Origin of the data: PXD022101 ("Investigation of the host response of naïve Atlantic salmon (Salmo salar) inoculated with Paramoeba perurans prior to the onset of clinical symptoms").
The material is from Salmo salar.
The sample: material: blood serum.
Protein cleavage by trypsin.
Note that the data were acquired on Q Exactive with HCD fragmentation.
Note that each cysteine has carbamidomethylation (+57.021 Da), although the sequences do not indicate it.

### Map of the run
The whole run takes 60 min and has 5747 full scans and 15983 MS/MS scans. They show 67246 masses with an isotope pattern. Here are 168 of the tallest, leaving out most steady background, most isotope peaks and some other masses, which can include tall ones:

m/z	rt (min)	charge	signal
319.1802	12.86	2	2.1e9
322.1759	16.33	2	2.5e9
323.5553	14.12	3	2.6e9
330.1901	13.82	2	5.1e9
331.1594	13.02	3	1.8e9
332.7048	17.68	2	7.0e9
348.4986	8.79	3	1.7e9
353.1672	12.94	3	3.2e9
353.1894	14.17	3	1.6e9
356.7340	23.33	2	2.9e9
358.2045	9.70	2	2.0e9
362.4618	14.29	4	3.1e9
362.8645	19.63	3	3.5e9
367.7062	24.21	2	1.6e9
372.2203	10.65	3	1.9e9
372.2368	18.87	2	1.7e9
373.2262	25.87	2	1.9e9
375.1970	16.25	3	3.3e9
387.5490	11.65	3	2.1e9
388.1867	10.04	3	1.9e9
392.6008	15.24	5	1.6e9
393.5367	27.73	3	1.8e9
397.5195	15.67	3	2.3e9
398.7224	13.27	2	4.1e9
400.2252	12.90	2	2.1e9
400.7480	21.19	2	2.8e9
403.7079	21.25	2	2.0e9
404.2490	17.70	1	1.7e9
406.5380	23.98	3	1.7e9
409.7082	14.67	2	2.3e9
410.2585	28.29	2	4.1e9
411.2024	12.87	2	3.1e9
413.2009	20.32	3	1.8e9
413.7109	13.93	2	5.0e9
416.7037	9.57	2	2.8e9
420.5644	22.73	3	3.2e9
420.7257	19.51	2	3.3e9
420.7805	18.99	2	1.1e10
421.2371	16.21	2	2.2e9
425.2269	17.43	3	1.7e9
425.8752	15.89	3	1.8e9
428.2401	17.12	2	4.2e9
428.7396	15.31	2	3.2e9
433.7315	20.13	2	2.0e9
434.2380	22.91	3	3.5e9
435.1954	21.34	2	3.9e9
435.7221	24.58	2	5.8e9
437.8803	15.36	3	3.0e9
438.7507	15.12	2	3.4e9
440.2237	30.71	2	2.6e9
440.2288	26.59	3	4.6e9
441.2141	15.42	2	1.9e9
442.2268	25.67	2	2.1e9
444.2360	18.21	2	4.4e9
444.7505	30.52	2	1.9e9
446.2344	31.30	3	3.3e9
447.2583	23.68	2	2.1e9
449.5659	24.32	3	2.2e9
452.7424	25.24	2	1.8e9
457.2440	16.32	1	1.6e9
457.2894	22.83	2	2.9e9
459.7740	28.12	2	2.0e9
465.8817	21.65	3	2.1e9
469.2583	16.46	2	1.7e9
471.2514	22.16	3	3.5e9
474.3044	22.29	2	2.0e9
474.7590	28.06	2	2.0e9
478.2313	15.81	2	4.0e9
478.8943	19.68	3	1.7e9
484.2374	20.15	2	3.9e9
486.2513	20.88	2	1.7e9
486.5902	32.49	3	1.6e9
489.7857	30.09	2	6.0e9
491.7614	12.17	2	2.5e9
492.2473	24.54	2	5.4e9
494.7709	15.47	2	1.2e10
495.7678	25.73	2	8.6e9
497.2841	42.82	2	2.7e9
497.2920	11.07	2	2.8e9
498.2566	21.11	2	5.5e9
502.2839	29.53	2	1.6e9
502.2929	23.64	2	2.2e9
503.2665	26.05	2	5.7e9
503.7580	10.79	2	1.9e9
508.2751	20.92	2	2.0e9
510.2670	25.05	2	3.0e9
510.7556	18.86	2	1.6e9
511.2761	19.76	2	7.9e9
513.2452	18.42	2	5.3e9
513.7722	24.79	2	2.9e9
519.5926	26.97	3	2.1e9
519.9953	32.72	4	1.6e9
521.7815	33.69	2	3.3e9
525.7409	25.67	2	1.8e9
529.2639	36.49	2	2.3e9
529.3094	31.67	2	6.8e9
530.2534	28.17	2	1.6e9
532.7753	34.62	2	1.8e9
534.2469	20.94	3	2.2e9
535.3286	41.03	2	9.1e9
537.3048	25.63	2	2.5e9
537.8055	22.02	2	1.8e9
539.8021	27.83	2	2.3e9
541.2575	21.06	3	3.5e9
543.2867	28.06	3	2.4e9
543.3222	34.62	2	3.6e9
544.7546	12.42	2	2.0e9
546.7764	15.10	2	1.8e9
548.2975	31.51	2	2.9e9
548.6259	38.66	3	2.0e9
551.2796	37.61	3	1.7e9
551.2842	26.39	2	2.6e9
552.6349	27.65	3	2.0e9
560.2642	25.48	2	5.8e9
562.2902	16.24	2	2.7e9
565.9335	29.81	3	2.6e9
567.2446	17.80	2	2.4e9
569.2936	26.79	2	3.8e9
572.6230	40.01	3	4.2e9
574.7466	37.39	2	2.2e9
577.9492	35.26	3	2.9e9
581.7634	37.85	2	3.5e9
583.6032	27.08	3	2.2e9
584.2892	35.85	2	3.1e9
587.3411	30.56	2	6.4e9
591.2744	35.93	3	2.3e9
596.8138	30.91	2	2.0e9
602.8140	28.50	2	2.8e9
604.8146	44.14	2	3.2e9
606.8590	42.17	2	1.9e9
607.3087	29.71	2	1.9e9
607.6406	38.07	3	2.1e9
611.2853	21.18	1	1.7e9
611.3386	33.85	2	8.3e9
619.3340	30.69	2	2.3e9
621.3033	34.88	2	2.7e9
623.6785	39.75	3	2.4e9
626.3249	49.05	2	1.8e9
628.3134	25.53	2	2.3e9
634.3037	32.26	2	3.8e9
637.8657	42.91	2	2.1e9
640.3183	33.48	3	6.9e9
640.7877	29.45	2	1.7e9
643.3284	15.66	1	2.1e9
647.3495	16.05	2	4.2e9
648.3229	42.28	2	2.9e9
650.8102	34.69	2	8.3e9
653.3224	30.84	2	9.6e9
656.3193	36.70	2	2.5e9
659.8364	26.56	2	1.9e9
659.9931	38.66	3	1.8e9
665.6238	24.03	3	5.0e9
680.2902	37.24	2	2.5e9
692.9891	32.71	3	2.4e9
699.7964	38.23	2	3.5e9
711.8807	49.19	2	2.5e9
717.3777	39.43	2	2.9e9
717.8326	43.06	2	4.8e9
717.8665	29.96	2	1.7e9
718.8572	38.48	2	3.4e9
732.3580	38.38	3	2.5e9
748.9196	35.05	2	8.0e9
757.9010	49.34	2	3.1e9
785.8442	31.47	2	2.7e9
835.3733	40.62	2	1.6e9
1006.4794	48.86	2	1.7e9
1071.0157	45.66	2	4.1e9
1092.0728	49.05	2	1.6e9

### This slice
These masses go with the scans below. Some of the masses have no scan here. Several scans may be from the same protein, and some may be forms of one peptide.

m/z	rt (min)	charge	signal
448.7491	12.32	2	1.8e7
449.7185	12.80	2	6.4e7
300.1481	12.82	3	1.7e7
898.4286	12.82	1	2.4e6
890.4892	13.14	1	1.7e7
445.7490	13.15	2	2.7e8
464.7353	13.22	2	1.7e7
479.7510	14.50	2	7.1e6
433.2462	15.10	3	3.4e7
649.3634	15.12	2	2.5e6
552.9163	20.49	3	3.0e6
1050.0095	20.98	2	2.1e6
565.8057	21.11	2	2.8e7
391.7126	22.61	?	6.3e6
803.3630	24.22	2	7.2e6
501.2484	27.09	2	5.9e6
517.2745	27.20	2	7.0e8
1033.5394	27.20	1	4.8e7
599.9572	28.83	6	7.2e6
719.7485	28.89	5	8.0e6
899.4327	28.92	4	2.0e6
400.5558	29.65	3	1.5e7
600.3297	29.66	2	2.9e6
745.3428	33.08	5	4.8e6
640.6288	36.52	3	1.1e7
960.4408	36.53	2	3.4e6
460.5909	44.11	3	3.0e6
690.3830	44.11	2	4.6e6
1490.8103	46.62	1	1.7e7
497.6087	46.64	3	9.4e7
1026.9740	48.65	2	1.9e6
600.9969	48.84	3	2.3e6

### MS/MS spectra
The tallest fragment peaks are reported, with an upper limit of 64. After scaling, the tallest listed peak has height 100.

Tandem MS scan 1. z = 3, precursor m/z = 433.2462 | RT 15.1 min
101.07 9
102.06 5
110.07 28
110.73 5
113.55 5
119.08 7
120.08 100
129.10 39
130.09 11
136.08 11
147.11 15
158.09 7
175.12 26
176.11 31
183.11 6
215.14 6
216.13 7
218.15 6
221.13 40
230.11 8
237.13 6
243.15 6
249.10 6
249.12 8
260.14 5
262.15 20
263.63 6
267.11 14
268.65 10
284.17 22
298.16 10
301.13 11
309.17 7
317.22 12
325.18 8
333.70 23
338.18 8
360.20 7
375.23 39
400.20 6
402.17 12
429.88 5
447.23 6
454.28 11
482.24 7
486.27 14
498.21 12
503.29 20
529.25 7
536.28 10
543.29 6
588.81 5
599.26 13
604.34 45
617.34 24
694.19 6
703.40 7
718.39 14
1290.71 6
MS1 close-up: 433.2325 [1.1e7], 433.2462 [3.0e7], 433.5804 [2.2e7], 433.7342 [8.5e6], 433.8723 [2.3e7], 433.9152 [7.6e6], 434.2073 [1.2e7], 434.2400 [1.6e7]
Candidate: SKHELVTQLSR
Probability correct: 95%
Other possibilities: nothing close
From: GDH/6PGL endoplasmic bifunctional protein (LOC106582765, A0A1S3P282)
Fragment matches:
604.34,y5
375.23,y3
110.07,immonium H
175.12,y1
503.29,y4
262.15,y2
486.27,y4-17
298.16,b5(2+)
101.07,immonium Q
482.24,b4
158.09,y1-17
216.13,b2
703.40,y6
243.15,y4-18(2+)
102.06,immonium E

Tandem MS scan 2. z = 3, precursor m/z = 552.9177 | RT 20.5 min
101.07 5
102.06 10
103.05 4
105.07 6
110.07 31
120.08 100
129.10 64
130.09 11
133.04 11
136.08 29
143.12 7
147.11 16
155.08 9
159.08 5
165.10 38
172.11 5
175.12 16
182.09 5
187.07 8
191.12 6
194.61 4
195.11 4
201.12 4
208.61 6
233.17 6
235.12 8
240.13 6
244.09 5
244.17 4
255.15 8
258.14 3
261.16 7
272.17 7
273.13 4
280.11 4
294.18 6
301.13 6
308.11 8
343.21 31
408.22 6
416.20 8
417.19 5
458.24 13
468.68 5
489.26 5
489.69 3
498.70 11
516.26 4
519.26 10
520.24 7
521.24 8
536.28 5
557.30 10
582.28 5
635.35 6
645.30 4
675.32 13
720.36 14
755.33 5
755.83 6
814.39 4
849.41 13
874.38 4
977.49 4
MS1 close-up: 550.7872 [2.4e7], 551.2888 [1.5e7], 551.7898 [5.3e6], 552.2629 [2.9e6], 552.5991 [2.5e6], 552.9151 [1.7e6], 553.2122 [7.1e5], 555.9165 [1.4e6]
Candidate: FCGEGEKEYVDAPR
Probability correct: 99%
Other possibilities: nothing close
From: Mannan-binding lectin serine protease 2 isoform X1 (masp2, A0A1S3MEE3)
Fragment matches:
120.08,immonium F
343.21,y3
136.08,immonium Y
175.12,y1
720.36,y6
675.32,y12(2+)
849.41,y7
458.24,y4
133.04,immonium C(cam)
102.06,immonium E
557.30,y5
187.07,internal-GE
308.11,b2
416.20,y7-18(2+)
255.15,y2-17
272.17,y2
755.83,y13(2+) M+1
489.26,y8(2+)
159.08,internal-GE-28
244.09,internal-GEG
582.28,y10(2+)
172.11,y3(2+)
755.33,y13(2+)
280.11,a2
977.49,y8

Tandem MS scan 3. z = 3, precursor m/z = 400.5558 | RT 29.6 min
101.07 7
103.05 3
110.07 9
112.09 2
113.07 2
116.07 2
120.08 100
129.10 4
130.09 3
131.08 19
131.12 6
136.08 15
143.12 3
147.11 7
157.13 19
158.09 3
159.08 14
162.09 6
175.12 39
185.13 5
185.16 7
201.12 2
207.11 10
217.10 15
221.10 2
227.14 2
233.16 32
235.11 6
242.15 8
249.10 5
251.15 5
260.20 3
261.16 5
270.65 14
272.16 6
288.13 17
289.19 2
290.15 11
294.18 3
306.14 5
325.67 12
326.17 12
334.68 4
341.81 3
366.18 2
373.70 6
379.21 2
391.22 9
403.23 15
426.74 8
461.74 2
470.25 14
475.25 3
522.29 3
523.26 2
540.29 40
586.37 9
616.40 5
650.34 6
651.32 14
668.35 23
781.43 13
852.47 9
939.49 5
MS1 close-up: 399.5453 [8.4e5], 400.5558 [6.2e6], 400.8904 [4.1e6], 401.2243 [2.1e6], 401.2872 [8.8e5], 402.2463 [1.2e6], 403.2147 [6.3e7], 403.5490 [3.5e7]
Candidate: IFSALQHLDR
Probability correct: 99%
Other possibilities: nothing close
From: GDH/6PGL endoplasmic bifunctional protein (LOC106582765, A0A1S3P282)
Fragment matches:
120.08,immonium F
540.29,y4
175.12,y1
233.16,a2
668.35,y5
157.13,internal-AL-28
131.08,internal-SA-28
288.13,internal-FSA-18
403.23,y3
217.10,internal-FS-18
159.08,internal-SA
470.25,y8(2+)
651.32,y5-17
270.65,y4(2+)
781.43,y6
326.17,y5-17(2+)
325.67,y5-18(2+)
290.15,y2
207.11,internal-FS-28
391.22,y6(2+)
852.47,y7
110.07,immonium H
242.15,internal-LQ
426.74,y7(2+)
101.07,immonium Q
650.34,y5-18
272.16,internal-SAL
235.11,internal-FS
261.16,b2
185.13,internal-AL
939.49,y8
306.14,internal-FSA
251.15,internal-HL
334.68,y5(2+)
158.09,y1-17
366.18,internal-HLD
523.26,y4-17
379.21,internal-LQH
112.09,immonium R-17
461.74,y8-17(2+)

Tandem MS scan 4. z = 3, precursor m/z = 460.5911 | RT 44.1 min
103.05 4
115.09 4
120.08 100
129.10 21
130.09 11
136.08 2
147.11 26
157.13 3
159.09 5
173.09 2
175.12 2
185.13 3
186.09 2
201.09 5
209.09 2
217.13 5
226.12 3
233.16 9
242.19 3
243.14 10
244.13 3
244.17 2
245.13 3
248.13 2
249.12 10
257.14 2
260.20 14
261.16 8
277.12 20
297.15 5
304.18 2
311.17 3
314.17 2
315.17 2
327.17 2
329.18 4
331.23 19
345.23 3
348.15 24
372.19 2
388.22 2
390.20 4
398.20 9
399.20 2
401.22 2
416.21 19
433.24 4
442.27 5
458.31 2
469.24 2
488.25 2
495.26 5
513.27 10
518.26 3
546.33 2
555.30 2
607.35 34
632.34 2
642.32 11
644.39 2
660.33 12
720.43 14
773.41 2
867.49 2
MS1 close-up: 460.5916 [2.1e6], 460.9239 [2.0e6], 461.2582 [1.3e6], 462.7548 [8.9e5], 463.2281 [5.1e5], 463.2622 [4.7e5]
Candidate: DKATPFLFEALK
Probability correct: 99%
Other possibilities: nothing close
From: GDH/6PGL endoplasmic bifunctional protein (LOC106582765, A0A1S3P282)
Fragment matches:
120.08,immonium F
607.35,y5
147.11,y1
348.15,internal-FEA
129.10,y1-18
277.12,internal-FE
416.21,b4
331.23,y3
720.43,y6
260.20,y2
660.33,b6
642.32,b6-18
130.09,y1-17
513.27,b5
249.12,internal-FE-28
398.20,b4-18
233.16,internal-FL-28
261.16,internal-FL
495.26,b5-18
201.09,internal-EA
442.27,y4-18
297.15,b3-18
217.13,internal-PF-28
390.20,internal-LFE
226.12,b2-18
242.19,y2-18
157.13,internal-AL-28
245.13,internal-PF
185.13,internal-AL
244.13,b2
173.09,internal-AT
867.49,y7
304.18,y5(2+)
632.34,a6
257.14,b5(2+)
248.13,b5-18(2+)
315.17,b3
388.22,a4
372.19,internal-LFE-18

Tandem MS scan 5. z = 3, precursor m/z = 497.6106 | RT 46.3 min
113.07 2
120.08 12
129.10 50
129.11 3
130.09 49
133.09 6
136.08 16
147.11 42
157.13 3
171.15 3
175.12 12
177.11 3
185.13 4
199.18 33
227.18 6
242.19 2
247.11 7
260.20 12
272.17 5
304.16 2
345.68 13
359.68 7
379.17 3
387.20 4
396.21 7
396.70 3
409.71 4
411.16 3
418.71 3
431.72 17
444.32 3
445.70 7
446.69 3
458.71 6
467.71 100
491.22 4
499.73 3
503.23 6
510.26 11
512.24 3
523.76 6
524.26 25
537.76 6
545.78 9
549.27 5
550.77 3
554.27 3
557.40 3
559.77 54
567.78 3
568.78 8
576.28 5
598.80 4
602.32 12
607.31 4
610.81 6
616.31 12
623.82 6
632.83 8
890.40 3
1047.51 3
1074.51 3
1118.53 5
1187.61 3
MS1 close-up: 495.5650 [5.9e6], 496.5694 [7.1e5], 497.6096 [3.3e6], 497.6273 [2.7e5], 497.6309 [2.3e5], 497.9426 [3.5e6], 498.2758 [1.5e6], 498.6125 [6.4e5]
Candidate: LILGPGETDIALLK + a potassium ion in place of a proton (+37.956 Da) (site open)
Probability correct: 90%
Other possibilities: nothing close
From: Plasminogen (LOC106571394, A0A1S3MAB2)
Fragment matches:
129.10,y1-18
130.09,y1-17
147.11,y1
199.18,a2
260.20,y2
632.83,y12(2+)
227.18,b2
623.82,y12-18(2+)
1118.53,b11
576.28,y11(2+)
567.78,y11-17(2+)
444.32,y4
1047.51,b10
557.40,y5
242.19,y2-18

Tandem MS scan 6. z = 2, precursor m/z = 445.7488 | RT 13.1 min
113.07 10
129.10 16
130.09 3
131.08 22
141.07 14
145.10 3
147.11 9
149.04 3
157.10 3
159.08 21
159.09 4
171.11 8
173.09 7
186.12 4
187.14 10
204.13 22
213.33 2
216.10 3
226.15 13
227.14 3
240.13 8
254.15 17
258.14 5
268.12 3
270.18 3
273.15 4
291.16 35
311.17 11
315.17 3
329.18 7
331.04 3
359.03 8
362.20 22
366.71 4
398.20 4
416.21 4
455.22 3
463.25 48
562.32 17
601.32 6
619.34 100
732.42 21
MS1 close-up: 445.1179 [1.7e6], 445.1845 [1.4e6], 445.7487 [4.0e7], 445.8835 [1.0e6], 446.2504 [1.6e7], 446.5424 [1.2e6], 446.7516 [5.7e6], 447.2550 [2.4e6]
Candidate: GTIGVTASGK
Probability correct: 99%
Other possibilities: nothing close
From: Plasminogen (LOC106571394, A0A1S3MAB2)
Fragment matches:
619.34,y7
463.25,y5
291.16,y3
362.20,y4
131.08,a2
204.13,y2
159.08,b2
732.42,y8
562.32,y6
254.15,b3-18
129.10,y1-18
141.07,b2-18
311.17,b4-18
147.11,y1
171.11,internal-IG
240.13,internal-GVT-18
329.18,b4
173.09,internal-TA
601.32,y7-18
258.14,internal-GVT
186.12,y2-18
366.71,y8(2+)
273.15,y3-18
157.10,internal-GV
130.09,y1-17
216.10,internal-ASG
270.18,internal-IGV
145.10,internal-TA-28

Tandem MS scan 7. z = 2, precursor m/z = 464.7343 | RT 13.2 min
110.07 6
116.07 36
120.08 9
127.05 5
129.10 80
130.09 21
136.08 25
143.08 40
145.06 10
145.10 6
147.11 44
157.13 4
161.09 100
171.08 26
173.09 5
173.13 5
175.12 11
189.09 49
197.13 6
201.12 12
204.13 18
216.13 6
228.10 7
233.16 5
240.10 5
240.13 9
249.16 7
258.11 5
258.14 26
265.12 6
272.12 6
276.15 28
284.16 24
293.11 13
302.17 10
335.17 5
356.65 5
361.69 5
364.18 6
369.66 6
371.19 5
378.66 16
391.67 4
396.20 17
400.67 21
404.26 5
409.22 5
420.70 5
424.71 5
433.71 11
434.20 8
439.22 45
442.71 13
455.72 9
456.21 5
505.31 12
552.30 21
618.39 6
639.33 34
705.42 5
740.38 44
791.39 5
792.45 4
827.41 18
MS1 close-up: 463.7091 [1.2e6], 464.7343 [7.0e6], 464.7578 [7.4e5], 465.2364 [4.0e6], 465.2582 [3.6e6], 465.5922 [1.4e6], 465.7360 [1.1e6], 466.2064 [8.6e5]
Candidate: TSTSLYEK
Probability correct: 99%
Other possibilities: nothing close
From: Plasminogen (LOC106571394, A0A1S3MAB2)
Fragment matches:
161.09,a2
129.10,y1-18
189.09,b2
439.22,y3
147.11,y1
740.38,y6
639.33,y5
276.15,y2
171.08,b2-18
258.14,y2-18
136.08,immonium Y
284.16,internal-TSL-18
552.30,y4
130.09,y1-17
827.41,y7
293.11,internal-YE
201.12,internal-SL
302.17,internal-TSL
272.12,b3-18
265.12,internal-YE-28
364.18,internal-SLY
173.13,internal-SL-28
361.69,y6-18(2+)

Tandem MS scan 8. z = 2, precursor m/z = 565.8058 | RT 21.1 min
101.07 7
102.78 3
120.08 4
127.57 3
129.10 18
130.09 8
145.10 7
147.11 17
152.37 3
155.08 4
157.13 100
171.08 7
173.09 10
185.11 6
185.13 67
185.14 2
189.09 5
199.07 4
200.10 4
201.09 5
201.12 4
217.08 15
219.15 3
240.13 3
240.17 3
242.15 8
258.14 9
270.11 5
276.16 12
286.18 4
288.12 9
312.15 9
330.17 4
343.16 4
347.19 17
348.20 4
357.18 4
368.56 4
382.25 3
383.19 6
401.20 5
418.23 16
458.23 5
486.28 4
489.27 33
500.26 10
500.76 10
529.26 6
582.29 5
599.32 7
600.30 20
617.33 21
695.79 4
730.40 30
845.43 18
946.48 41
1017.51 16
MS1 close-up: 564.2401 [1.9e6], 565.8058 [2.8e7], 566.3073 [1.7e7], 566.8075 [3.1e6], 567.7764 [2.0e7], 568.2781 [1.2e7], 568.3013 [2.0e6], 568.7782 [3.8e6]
Candidate: LATDLQAAAEK
Probability correct: 99%
Other possibilities: nothing close
From: GDH/6PGL endoplasmic bifunctional protein (LOC106582765, A0A1S3P282)
Fragment matches:
157.13,a2
185.13,b2
946.48,y9
489.27,y5
730.40,y7
617.33,y6
600.30,y6-17
845.43,y8
129.10,y1-18
347.19,y3
147.11,y1
1017.51,y10
418.23,y4
217.08,internal-TD
276.16,y2
500.76,y10-18(2+) M+1
173.09,internal-AT
500.26,y10-18(2+)
288.12,internal-ATD
258.14,y2-18
130.09,y1-17
242.15,internal-LQ
101.07,immonium Q
145.10,internal-AT-28
599.32,y6-18
383.19,b4-18
458.23,internal-TDLQ
401.20,b4
189.09,internal-TD-28
201.09,internal-AE
270.11,internal-ATD-18
200.10,internal-QA
286.18,b3
155.08,internal-AT-18
330.17,y3-17
343.16,internal-AAAE
357.18,internal-DLQ
199.07,internal-TD-18

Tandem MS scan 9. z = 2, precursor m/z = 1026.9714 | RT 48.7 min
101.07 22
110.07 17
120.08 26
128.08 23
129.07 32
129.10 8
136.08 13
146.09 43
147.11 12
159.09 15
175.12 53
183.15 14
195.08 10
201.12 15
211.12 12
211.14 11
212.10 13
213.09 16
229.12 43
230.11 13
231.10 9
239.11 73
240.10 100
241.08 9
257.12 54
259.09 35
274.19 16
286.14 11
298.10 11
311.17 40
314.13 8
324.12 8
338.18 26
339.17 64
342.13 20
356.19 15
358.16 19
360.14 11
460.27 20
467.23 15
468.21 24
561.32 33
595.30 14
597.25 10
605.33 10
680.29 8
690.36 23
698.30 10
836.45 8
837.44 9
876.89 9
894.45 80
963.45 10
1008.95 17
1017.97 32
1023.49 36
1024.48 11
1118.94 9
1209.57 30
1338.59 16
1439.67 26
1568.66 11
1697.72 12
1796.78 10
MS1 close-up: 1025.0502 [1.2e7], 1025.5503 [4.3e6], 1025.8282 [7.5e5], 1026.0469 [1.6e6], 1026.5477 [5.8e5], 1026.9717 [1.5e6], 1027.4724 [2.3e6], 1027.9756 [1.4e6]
Candidate: QQVEETEWEGFETWVR
Probability correct: 99%
Other possibilities: nothing close
From: HLA class II histocompatibility antigen gamma chain (HG2A, B9EQ96)
Fragment matches:
240.10,b2-17
894.45,y7
239.11,b2-18
339.17,b3-17
257.12,b2
175.12,y1
229.12,internal-VE
1023.49,y8
259.09,internal-EE
561.32,y4
1017.97,precursor-18(2+)
1209.57,y9
338.18,b3-18
1439.67,y11
120.08,immonium F
468.21,b4-17
690.36,y5
101.07,a1
460.27,y3
342.13,internal-EET-18
358.16,internal-VEE
274.19,y2
213.09,internal-ET-18
201.12,internal-VE-28
467.23,b4-18
159.09,immonium W
356.19,b3
360.14,internal-EET
597.25,b5-17
698.30,b6-17
241.08,internal-EE-18
837.44,y6
231.10,internal-ET

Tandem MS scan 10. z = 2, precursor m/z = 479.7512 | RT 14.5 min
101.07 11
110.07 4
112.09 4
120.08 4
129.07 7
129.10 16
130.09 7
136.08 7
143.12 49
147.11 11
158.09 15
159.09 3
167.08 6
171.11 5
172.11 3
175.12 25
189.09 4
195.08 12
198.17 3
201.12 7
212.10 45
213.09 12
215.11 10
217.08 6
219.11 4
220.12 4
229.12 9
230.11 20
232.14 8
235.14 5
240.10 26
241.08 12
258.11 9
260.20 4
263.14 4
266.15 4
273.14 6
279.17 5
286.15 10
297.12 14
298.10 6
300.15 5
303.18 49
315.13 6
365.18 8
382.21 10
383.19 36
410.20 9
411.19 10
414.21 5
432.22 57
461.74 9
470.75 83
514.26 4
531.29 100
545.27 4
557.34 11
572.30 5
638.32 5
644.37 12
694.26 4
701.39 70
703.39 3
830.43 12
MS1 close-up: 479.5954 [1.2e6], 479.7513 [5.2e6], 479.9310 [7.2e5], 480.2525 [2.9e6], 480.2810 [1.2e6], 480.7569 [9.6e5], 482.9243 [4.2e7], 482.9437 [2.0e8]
Candidate: QEGIVEAGR
Probability correct: 99%
Other possibilities: nothing close
From: GDH/6PGL endoplasmic bifunctional protein (LOC106582765, A0A1S3P282)
Fragment matches:
531.29,y5
470.75,precursor-18(2+)
701.39,y7
432.22,y4
303.18,y3
143.12,internal-GI-28
240.10,b2-18
175.12,y1
230.11,a2
158.09,y1-17
297.12,b3-18
241.08,b2-17
830.43,y8
644.37,y6
101.07,a1
215.11,y2-17
411.19,b4-17
286.15,y3-17
258.11,b2
410.20,b4-18
229.12,internal-VE
232.14,y2
129.07,internal-AG
201.12,internal-VE-28
315.13,b3
298.10,b3-17
171.11,internal-GI
638.32,b6-18
414.21,y4-18
300.15,internal-EGI
266.15,y5(2+)
514.26,y5-17
112.09,immonium R-17

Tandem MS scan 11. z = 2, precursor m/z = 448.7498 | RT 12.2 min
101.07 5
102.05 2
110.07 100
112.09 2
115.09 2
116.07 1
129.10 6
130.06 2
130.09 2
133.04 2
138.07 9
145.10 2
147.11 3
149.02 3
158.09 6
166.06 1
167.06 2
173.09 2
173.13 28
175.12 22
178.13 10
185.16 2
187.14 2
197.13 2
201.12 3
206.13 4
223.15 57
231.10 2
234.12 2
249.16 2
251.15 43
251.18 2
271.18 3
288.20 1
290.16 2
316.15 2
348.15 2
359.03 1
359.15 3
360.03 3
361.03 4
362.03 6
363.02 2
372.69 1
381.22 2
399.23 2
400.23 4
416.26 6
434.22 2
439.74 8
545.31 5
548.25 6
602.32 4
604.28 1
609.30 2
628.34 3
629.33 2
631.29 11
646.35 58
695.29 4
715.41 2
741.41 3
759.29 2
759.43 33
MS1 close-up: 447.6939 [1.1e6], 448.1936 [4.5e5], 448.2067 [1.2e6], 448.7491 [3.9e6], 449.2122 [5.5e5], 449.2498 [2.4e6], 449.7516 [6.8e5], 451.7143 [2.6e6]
Candidate: HLTEQLR
Probability correct: 99%
Other possibilities: nothing close
From: GDH/6PGL endoplasmic bifunctional protein (LOC106582765, A0A1S3P282)
Fragment matches:
110.07,immonium H
646.35,y5
223.15,a2
251.15,b2
759.43,y6
175.12,y1
439.74,precursor-18(2+)
416.26,y3
158.09,y1-17
101.07,immonium Q
545.31,y4
359.15,internal-TEQ
271.18,y2-17
628.34,y5-18
102.05,immonium E
112.09,immonium R-17
609.30,b5
231.10,internal-TE
399.23,y3-17
629.33,y5-17
288.20,y2

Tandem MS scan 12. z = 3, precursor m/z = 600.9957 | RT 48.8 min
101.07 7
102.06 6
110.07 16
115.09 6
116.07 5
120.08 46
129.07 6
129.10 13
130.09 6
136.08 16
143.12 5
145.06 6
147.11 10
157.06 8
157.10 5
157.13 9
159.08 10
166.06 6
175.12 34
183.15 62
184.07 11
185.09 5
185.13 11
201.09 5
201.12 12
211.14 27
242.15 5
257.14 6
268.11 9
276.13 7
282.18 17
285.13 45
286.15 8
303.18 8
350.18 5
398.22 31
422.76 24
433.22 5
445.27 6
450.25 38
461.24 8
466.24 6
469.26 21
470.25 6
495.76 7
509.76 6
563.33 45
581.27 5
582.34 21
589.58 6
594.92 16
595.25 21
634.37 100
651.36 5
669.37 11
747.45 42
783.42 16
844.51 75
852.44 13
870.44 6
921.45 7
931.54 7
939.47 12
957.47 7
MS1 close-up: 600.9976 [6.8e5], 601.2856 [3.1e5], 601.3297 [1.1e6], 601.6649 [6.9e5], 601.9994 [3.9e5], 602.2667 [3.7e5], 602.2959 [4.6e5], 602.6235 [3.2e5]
Candidate: FHLALSGGSSPLALFQR
Probability correct: 99%
Other possibilities: nothing close
From: GDH/6PGL endoplasmic bifunctional protein (LOC106582765, A0A1S3P282)
Fragment matches:
634.37,y5
844.51,y7
183.15,internal-PL-28
120.08,immonium F
285.13,b2
563.33,y4
747.45,y6
450.25,y3
175.12,y1
398.22,b3
211.14,internal-PL
422.76,y7(2+)
469.26,b4
582.34,b5
282.18,internal-PLA
110.07,immonium H
783.42,b8
852.44,b9-18
939.47,b10-18
201.12,internal-LS
185.13,internal-LA
669.37,b6
157.13,internal-LA-28
303.18,y2
931.54,y8
101.07,immonium Q
957.47,b10
276.13,internal-FQ
145.06,internal-SG
257.14,a2
185.09,internal-SP
157.10,internal-SP-28
651.36,b6-18
433.22,y3-17

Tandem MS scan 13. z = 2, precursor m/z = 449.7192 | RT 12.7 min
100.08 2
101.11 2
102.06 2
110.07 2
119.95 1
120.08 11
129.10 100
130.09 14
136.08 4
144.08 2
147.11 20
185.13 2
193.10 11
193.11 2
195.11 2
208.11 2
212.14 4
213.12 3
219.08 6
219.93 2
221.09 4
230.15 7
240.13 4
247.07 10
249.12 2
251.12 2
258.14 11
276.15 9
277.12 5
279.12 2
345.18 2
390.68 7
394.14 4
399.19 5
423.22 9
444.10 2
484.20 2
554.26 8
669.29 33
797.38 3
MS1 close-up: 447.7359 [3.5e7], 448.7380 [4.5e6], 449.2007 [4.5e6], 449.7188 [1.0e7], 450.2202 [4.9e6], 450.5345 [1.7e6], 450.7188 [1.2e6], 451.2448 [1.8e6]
Candidate: TKDMFEK
Probability correct: 99%
Other possibilities: nothing close
From: Apolipoprotein C-I (APOC1, B5XE16)
Fragment matches:
129.10,y1-18
669.29,y5
147.11,y1
130.09,y1-17
120.08,immonium F
258.14,y2-18
247.07,internal-DM
276.15,y2
423.22,y3
554.26,y4
230.15,b2
390.68,y6-17(2+)
219.08,internal-DM-28
277.12,internal-FE
399.19,y6(2+)
394.14,internal-DMF
212.14,b2-18
797.38,y6
213.12,b2-17
345.18,b3
102.06,immonium E
251.12,internal-MF-28
249.12,internal-FE-28
101.11,immonium K
279.12,internal-MF

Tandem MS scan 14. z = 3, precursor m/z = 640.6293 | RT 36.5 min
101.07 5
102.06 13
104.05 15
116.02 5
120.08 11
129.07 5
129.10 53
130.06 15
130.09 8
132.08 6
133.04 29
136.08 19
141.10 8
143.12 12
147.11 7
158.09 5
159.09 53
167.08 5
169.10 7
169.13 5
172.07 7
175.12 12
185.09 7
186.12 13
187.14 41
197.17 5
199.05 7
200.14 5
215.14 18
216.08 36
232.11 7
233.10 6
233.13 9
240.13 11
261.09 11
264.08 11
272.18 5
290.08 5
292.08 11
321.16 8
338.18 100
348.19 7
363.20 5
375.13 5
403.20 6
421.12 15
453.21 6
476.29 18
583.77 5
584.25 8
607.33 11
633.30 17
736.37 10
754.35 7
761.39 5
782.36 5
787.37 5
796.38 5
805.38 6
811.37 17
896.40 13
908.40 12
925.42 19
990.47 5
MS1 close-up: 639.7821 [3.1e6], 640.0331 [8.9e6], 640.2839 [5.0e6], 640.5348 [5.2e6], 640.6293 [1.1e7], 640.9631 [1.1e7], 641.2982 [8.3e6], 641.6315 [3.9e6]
Candidate: KAYLMECVNGIGMDYR
Probability correct: 99%
Other possibilities: nothing close
From: Plasminogen (LOC106571394, A0A1S3MAB2)
Fragment matches:
338.18,y2
133.04,immonium C(cam)
136.08,immonium Y
925.42,y8
476.29,b4
811.37,y7
104.05,immonium M
421.12,internal-MEC
896.40,b7
102.06,immonium E
908.40,y8-17
175.12,y1
607.33,b5
736.37,b6
321.16,y2-17
584.25,y4
348.19,internal-AYL
754.35,y6
453.21,y3
363.20,b3
583.77,b10(2+)
158.09,y1-17
200.14,b2

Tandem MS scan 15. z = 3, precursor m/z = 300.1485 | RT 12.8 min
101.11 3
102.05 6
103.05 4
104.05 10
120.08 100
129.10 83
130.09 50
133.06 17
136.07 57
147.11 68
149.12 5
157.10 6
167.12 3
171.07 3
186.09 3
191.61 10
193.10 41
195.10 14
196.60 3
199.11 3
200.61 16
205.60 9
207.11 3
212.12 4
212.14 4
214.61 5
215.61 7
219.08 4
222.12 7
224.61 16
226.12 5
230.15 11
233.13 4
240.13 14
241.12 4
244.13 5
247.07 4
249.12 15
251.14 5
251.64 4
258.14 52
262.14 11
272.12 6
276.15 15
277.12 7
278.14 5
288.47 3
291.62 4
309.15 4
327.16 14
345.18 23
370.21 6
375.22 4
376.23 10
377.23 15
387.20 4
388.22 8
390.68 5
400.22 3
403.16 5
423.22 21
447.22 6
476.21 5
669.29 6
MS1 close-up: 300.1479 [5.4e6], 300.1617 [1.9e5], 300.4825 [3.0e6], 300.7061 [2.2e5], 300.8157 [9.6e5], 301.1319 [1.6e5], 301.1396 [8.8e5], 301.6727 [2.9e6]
The same neutral mass as scan 13, at another charge and at about the same time. The peaks in common include scan 13's b2, b3, y1, y2, y3 and y5.
Candidate: TKDMFEK
Probability correct: 99%
Other possibilities: nothing close
From: Apolipoprotein C-I (APOC1, B5XE16)
Fragment matches:
120.08,immonium F
129.10,y1-18
147.11,y1
258.14,y2-18
130.09,y1-17
345.18,b3
423.22,y3
276.15,y2
249.12,internal-FE-28
327.16,b3-18
230.15,b2
104.05,immonium M
277.12,internal-FE
669.29,y5
102.05,immonium E
476.21,b4
390.68,y6-17(2+)
244.13,internal-KD
212.14,b2-18
247.07,internal-DM
212.12,y3(2+)
219.08,internal-DM-28
101.11,immonium K

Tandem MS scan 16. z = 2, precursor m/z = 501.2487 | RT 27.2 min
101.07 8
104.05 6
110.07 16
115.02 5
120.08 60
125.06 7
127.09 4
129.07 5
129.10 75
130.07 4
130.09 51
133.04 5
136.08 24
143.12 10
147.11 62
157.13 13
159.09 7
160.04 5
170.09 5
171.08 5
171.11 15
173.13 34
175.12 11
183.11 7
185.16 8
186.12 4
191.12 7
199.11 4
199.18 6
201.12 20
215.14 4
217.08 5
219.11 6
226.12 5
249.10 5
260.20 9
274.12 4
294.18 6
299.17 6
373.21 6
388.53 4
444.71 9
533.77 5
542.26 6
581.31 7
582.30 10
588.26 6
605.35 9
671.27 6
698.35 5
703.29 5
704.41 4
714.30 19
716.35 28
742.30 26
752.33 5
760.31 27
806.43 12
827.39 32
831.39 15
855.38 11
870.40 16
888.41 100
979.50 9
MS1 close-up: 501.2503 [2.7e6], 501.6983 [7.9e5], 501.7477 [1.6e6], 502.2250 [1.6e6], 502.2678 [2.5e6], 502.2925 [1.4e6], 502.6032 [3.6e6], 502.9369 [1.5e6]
Candidate: IGDSEFAIK and a sodium ion in place of a proton (+21.982 Da), position not fixed by the fragments
Probability correct: 90%
Other possibilities: nothing close
From: Apolipoprotein C-I (APOC1, B5XE16)
Fragment matches:
888.41,y8
129.10,y1-18
147.11,y1
120.08,immonium F
130.09,y1-17
827.39,a8
716.35,y6
742.30,b7
714.30,a7
870.40,y8-18
831.39,y7
171.11,b2
855.38,b8
143.12,a2
260.20,y2
444.71,y8(2+)
191.12,internal-FA-28
671.27,b6
219.11,internal-FA
698.35,y6-18

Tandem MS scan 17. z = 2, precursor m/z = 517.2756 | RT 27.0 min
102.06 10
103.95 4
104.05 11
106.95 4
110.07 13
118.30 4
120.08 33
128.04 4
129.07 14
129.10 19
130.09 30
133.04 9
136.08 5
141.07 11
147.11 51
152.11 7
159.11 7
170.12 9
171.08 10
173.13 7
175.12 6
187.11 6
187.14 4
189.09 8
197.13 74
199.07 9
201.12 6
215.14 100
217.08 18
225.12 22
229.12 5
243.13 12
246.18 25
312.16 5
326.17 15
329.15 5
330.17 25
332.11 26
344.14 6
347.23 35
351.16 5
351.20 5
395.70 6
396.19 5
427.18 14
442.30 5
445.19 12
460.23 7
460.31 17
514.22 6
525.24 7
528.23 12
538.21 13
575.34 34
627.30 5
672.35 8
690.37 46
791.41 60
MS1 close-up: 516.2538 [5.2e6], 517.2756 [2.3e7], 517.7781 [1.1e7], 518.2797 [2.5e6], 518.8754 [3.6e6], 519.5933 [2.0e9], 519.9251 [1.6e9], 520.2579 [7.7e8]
Candidate: ELTDDLTVK
Probability correct: 99%
Other possibilities: nothing close
From: Apolipoprotein C-I (APOC1, B5XE16)
Fragment matches:
215.14,a2
791.41,y7
147.11,y1
690.37,y6
347.23,y3
575.34,y5
130.09,y1-17
332.11,internal-TDD
246.18,y2
330.17,internal-LTD
225.12,b2-18
129.10,y1-18
217.08,internal-TD
460.31,y4
326.17,b3-18
445.19,internal-LTDD
243.13,b2
102.06,a1
199.07,internal-TD-18
189.09,internal-TD-28
672.35,y6-18
173.13,internal-TV-28
344.14,internal-DDL
201.12,internal-TV
442.30,y4-18
312.16,internal-LTD-18
229.12,internal-DL

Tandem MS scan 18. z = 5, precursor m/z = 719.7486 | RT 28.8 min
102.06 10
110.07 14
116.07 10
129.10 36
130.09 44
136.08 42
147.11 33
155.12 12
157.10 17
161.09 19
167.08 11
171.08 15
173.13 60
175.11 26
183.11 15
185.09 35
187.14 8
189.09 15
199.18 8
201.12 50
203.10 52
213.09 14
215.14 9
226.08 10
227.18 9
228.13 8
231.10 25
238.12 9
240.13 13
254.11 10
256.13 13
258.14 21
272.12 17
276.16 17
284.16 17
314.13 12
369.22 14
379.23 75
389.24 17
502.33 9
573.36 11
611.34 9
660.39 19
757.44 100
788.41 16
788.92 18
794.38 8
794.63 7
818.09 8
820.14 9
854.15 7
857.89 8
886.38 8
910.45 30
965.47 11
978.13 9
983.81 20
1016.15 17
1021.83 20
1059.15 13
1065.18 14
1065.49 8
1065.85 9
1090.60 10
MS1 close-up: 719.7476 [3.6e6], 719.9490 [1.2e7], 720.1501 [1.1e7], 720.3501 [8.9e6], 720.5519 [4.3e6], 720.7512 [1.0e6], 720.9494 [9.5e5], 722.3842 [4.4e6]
Candidate: ISTTENGYTCQHWNAQKPHNHGYIPSALLEK
Probability correct: 90%
Other possibilities: nothing close
From: Plasminogen (LOC106571394, A0A1S3MAB2)
Fragment matches:
757.44,y7
379.23,y7(2+)
173.13,a2
203.10,internal-TT
201.12,b2
130.09,y1-17
136.08,immonium Y
129.10,y1-18
185.09,internal-PS
147.11,y1
910.45,y23(3+)
175.11,internal-TT-28
231.10,internal-TE
258.14,y2-18
1021.83,y26(3+)
983.81,y25(3+)
660.39,y6
161.09,internal-ST-28
788.92,y14(2+) M+1
157.10,internal-PS-28
276.16,y2
389.24,y3
284.16,b3-18
788.41,y14(2+)
171.08,internal-ST-18
183.11,b2-18
189.09,internal-ST
369.22,internal-IPSA
213.09,internal-TE-18
110.07,immonium H
256.13,internal-PSA
573.36,y5
167.08,internal-PS-18
102.06,immonium E
611.34,internal-PSALLE
227.18,internal-LL
238.12,internal-PSA-18
502.33,y4
199.18,internal-LL-28

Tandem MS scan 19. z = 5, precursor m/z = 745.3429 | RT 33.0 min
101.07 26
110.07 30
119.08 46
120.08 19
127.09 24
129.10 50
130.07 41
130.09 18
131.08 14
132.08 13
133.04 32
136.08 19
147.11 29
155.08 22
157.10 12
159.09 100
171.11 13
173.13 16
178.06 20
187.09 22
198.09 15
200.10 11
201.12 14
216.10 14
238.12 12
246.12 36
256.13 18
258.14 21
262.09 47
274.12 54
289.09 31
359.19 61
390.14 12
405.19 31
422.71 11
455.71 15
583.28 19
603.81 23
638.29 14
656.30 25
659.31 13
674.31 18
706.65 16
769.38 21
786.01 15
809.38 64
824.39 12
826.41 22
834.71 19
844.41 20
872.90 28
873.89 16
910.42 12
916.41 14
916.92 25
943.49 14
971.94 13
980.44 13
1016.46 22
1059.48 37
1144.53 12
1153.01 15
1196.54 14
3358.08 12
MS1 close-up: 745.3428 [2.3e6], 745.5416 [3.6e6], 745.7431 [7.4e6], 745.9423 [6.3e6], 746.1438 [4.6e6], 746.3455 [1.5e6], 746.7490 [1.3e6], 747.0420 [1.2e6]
Candidate: GPTSMTVLGVTCQSWSAQSPHQHTSFTPESHPDK
Probability correct: 99%
Other possibilities: nothing close
From: Plasminogen (LOC106571394, A0A1S3MAB2)
Fragment matches:
159.09,immonium W
809.38,y7
359.19,y3
274.12,internal-SW
129.10,y1-18
262.09,internal-TC
1059.48,y19(2+)
246.12,internal-SW-28
133.04,immonium C(cam)
405.19,y7(2+)
289.09,internal-CQ
110.07,immonium H
147.11,y1
872.90,y15(2+)
101.07,immonium Q
656.30,b7-18
916.92,y16(2+) M+1
127.09,a2
155.08,b2
826.41,b9-18
258.14,internal-GVT
769.38,b8-18
844.41,b9
120.08,immonium F
583.28,y5
674.31,b7
256.13,b3
130.09,y1-17
173.13,internal-TV-28
706.65,y19(3+)
198.09,internal-QS-18
455.71,y8(2+)
201.12,internal-TV
216.10,internal-QS
943.49,b10
916.41,y16(2+)
980.44,y17(2+)
971.94,y17-17(2+)
171.11,internal-LG
157.10,internal-GV
824.39,y14(2+)
1144.53,y10
238.12,y6(3+)
910.42,y8
390.14,internal-TCQ
200.10,internal-AQ

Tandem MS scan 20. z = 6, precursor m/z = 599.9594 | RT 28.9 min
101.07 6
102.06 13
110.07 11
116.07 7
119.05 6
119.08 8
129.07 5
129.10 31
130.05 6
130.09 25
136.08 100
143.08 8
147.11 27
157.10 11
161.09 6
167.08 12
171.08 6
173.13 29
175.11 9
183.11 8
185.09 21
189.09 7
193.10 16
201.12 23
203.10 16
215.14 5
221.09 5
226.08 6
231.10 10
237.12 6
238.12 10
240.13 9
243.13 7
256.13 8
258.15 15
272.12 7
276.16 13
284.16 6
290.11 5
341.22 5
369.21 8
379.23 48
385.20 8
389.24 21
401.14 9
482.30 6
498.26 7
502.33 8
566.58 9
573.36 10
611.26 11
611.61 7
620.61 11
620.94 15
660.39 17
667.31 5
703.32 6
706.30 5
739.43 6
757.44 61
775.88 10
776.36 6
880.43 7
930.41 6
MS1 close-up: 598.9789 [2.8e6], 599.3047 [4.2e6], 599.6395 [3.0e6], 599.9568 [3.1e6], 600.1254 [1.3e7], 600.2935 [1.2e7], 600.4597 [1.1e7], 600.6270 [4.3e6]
The same neutral mass as scan 18, at another charge and at about the same time. Recurring here: scan 18's y1, y2, y3, y4, y5, y6, y7 and y7(2+).
Candidate: ISTTENGYTCQHWNAQKPHNHGYIPSALLEK
Probability correct: 90%
Other possibilities: nothing close
From: Plasminogen (LOC106571394, A0A1S3MAB2)
Fragment matches:
136.08,immonium Y
757.44,y7
379.23,y7(2+)
129.10,y1-18
173.13,a2
147.11,y1
130.09,y1-17
201.12,b2
389.24,y3
185.09,internal-PS
660.39,y6
203.10,internal-TT
193.10,internal-GY-28
258.15,y2-18
102.06,immonium E
276.16,y2
167.08,internal-PS-18
110.07,immonium H
157.10,internal-PS-28
238.12,internal-PSA-18
573.36,y5
231.10,internal-TE
175.11,internal-TT-28
385.20,b4-18
369.21,internal-IPSA
256.13,internal-PSA
502.33,y4
183.11,b2-18
243.13,internal-LE
189.09,internal-ST
703.32,b7
161.09,internal-ST-28
284.16,b3-18
171.08,internal-ST-18
739.43,y7-18
101.07,immonium Q
482.30,internal-PSALL
215.14,internal-LE-28
221.09,internal-GY
706.30,internal-PHNHGY

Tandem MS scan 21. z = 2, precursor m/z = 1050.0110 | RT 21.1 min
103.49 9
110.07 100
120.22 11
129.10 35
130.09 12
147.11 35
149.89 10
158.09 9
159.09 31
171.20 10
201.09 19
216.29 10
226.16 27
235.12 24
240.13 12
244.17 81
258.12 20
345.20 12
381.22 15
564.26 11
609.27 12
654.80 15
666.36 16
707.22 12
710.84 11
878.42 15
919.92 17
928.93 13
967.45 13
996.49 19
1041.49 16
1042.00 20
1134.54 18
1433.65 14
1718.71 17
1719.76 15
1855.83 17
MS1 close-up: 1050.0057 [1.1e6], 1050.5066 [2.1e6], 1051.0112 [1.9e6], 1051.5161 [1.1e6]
Candidate: WASTYPQRPNMTPSTHPK
Probability correct: 90%
Other possibilities: nothing close
From: Plasminogen (LOC106571394, A0A1S3MAB2)
Fragment matches:
110.07,immonium H
244.17,y2
129.10,y1-18
147.11,y1
159.09,immonium W
226.16,y2-18
235.12,internal-HP
258.12,b2
1855.83,b16
919.92,b16-17(2+)
1041.49,precursor-17(2+)
666.36,y6
381.22,y3
1433.65,b12
609.27,b5
130.09,y1-17

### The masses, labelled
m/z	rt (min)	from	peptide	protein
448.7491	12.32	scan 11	HLTEQLR	GDH/6PGL endoplasmic bifunctional protein (A0A1S3P282)
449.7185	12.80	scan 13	TKDMFEK	APOC1
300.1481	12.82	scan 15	TKDMFEK	APOC1
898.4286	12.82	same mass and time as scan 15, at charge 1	TKDMFEK	APOC1
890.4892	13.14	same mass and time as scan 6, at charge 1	GTIGVTASGK	Plasminogen (A0A1S3MAB2)
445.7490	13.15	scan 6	GTIGVTASGK	Plasminogen (A0A1S3MAB2)
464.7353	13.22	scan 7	TSTSLYEK	Plasminogen (A0A1S3MAB2)
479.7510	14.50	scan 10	QEGIVEAGR	GDH/6PGL endoplasmic bifunctional protein (A0A1S3P282)
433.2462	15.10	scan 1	SKHELVTQLSR	GDH/6PGL endoplasmic bifunctional protein (A0A1S3P282)
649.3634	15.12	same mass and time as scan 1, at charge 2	SKHELVTQLSR	GDH/6PGL endoplasmic bifunctional protein (A0A1S3P282)
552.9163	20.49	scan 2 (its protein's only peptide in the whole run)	FCGEGEKEYVDAPR	masp2 (rests on one peptide)
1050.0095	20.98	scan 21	WASTYPQRPNMTPSTHPK	Plasminogen (A0A1S3MAB2)
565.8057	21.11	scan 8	LATDLQAAAEK	GDH/6PGL endoplasmic bifunctional protein (A0A1S3P282)
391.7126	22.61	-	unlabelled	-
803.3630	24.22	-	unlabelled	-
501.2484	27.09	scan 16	IGDSEFAIK and a sodium ion in place of a proton (+21.982 Da), position not fixed by the fragments	APOC1
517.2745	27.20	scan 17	ELTDDLTVK	APOC1
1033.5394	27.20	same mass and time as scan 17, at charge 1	ELTDDLTVK	APOC1
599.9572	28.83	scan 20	ISTTENGYTCQHWNAQKPHNHGYIPSALLEK	Plasminogen (A0A1S3MAB2)
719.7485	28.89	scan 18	ISTTENGYTCQHWNAQKPHNHGYIPSALLEK	Plasminogen (A0A1S3MAB2)
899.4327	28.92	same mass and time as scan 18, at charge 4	ISTTENGYTCQHWNAQKPHNHGYIPSALLEK	Plasminogen (A0A1S3MAB2)
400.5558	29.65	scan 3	IFSALQHLDR	GDH/6PGL endoplasmic bifunctional protein (A0A1S3P282)
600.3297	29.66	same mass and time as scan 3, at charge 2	IFSALQHLDR	GDH/6PGL endoplasmic bifunctional protein (A0A1S3P282)
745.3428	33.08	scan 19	GPTSMTVLGVTCQSWSAQSPHQHTSFTPESHPDK	Plasminogen (A0A1S3MAB2)
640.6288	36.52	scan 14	KAYLMECVNGIGMDYR	Plasminogen (A0A1S3MAB2)
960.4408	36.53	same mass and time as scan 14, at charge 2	KAYLMECVNGIGMDYR	Plasminogen (A0A1S3MAB2)
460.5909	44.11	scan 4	DKATPFLFEALK	GDH/6PGL endoplasmic bifunctional protein (A0A1S3P282)
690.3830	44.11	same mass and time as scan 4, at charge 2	DKATPFLFEALK	GDH/6PGL endoplasmic bifunctional protein (A0A1S3P282)
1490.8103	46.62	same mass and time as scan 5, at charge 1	LILGPGETDIALLK, carrying a potassium ion in place of a proton (+37.956 Da) at an undetermined site	Plasminogen (A0A1S3MAB2)
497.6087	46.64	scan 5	LILGPGETDIALLK with a potassium ion in place of a proton (+37.956 Da) (unlocalised)	Plasminogen (A0A1S3MAB2)
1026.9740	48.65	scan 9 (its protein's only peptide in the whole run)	QQVEETEWEGFETWVR	HG2A (rests on one peptide)
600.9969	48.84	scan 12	FHLALSGGSSPLALFQR	GDH/6PGL endoplasmic bifunctional protein (A0A1S3P282)

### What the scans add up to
- Scans 1, 3, 4, 8, 10, 11 and 12: 7 peptides of GDH/6PGL endoplasmic bifunctional protein (LOC106582765, A0A1S3P282). These scans cover residues 79-90, 131-146, 304-313, 571-581, 589-605 and 754-764 of its 795 residues.
- Scans 5, 6, 7, 14, 18, 19, 20 and 21: 7 peptides of Plasminogen (LOC106571394, A0A1S3MAB2). These scans cover residues 89-112, 127-144, 197-227, 285-294, 488-521 and 652-665 of its 806 residues.
- Scans 13, 15, 16 and 17: 3 peptides of Apolipoprotein C-I (APOC1, B5XE16). These scans cover residues 40-64 of its 88 residues.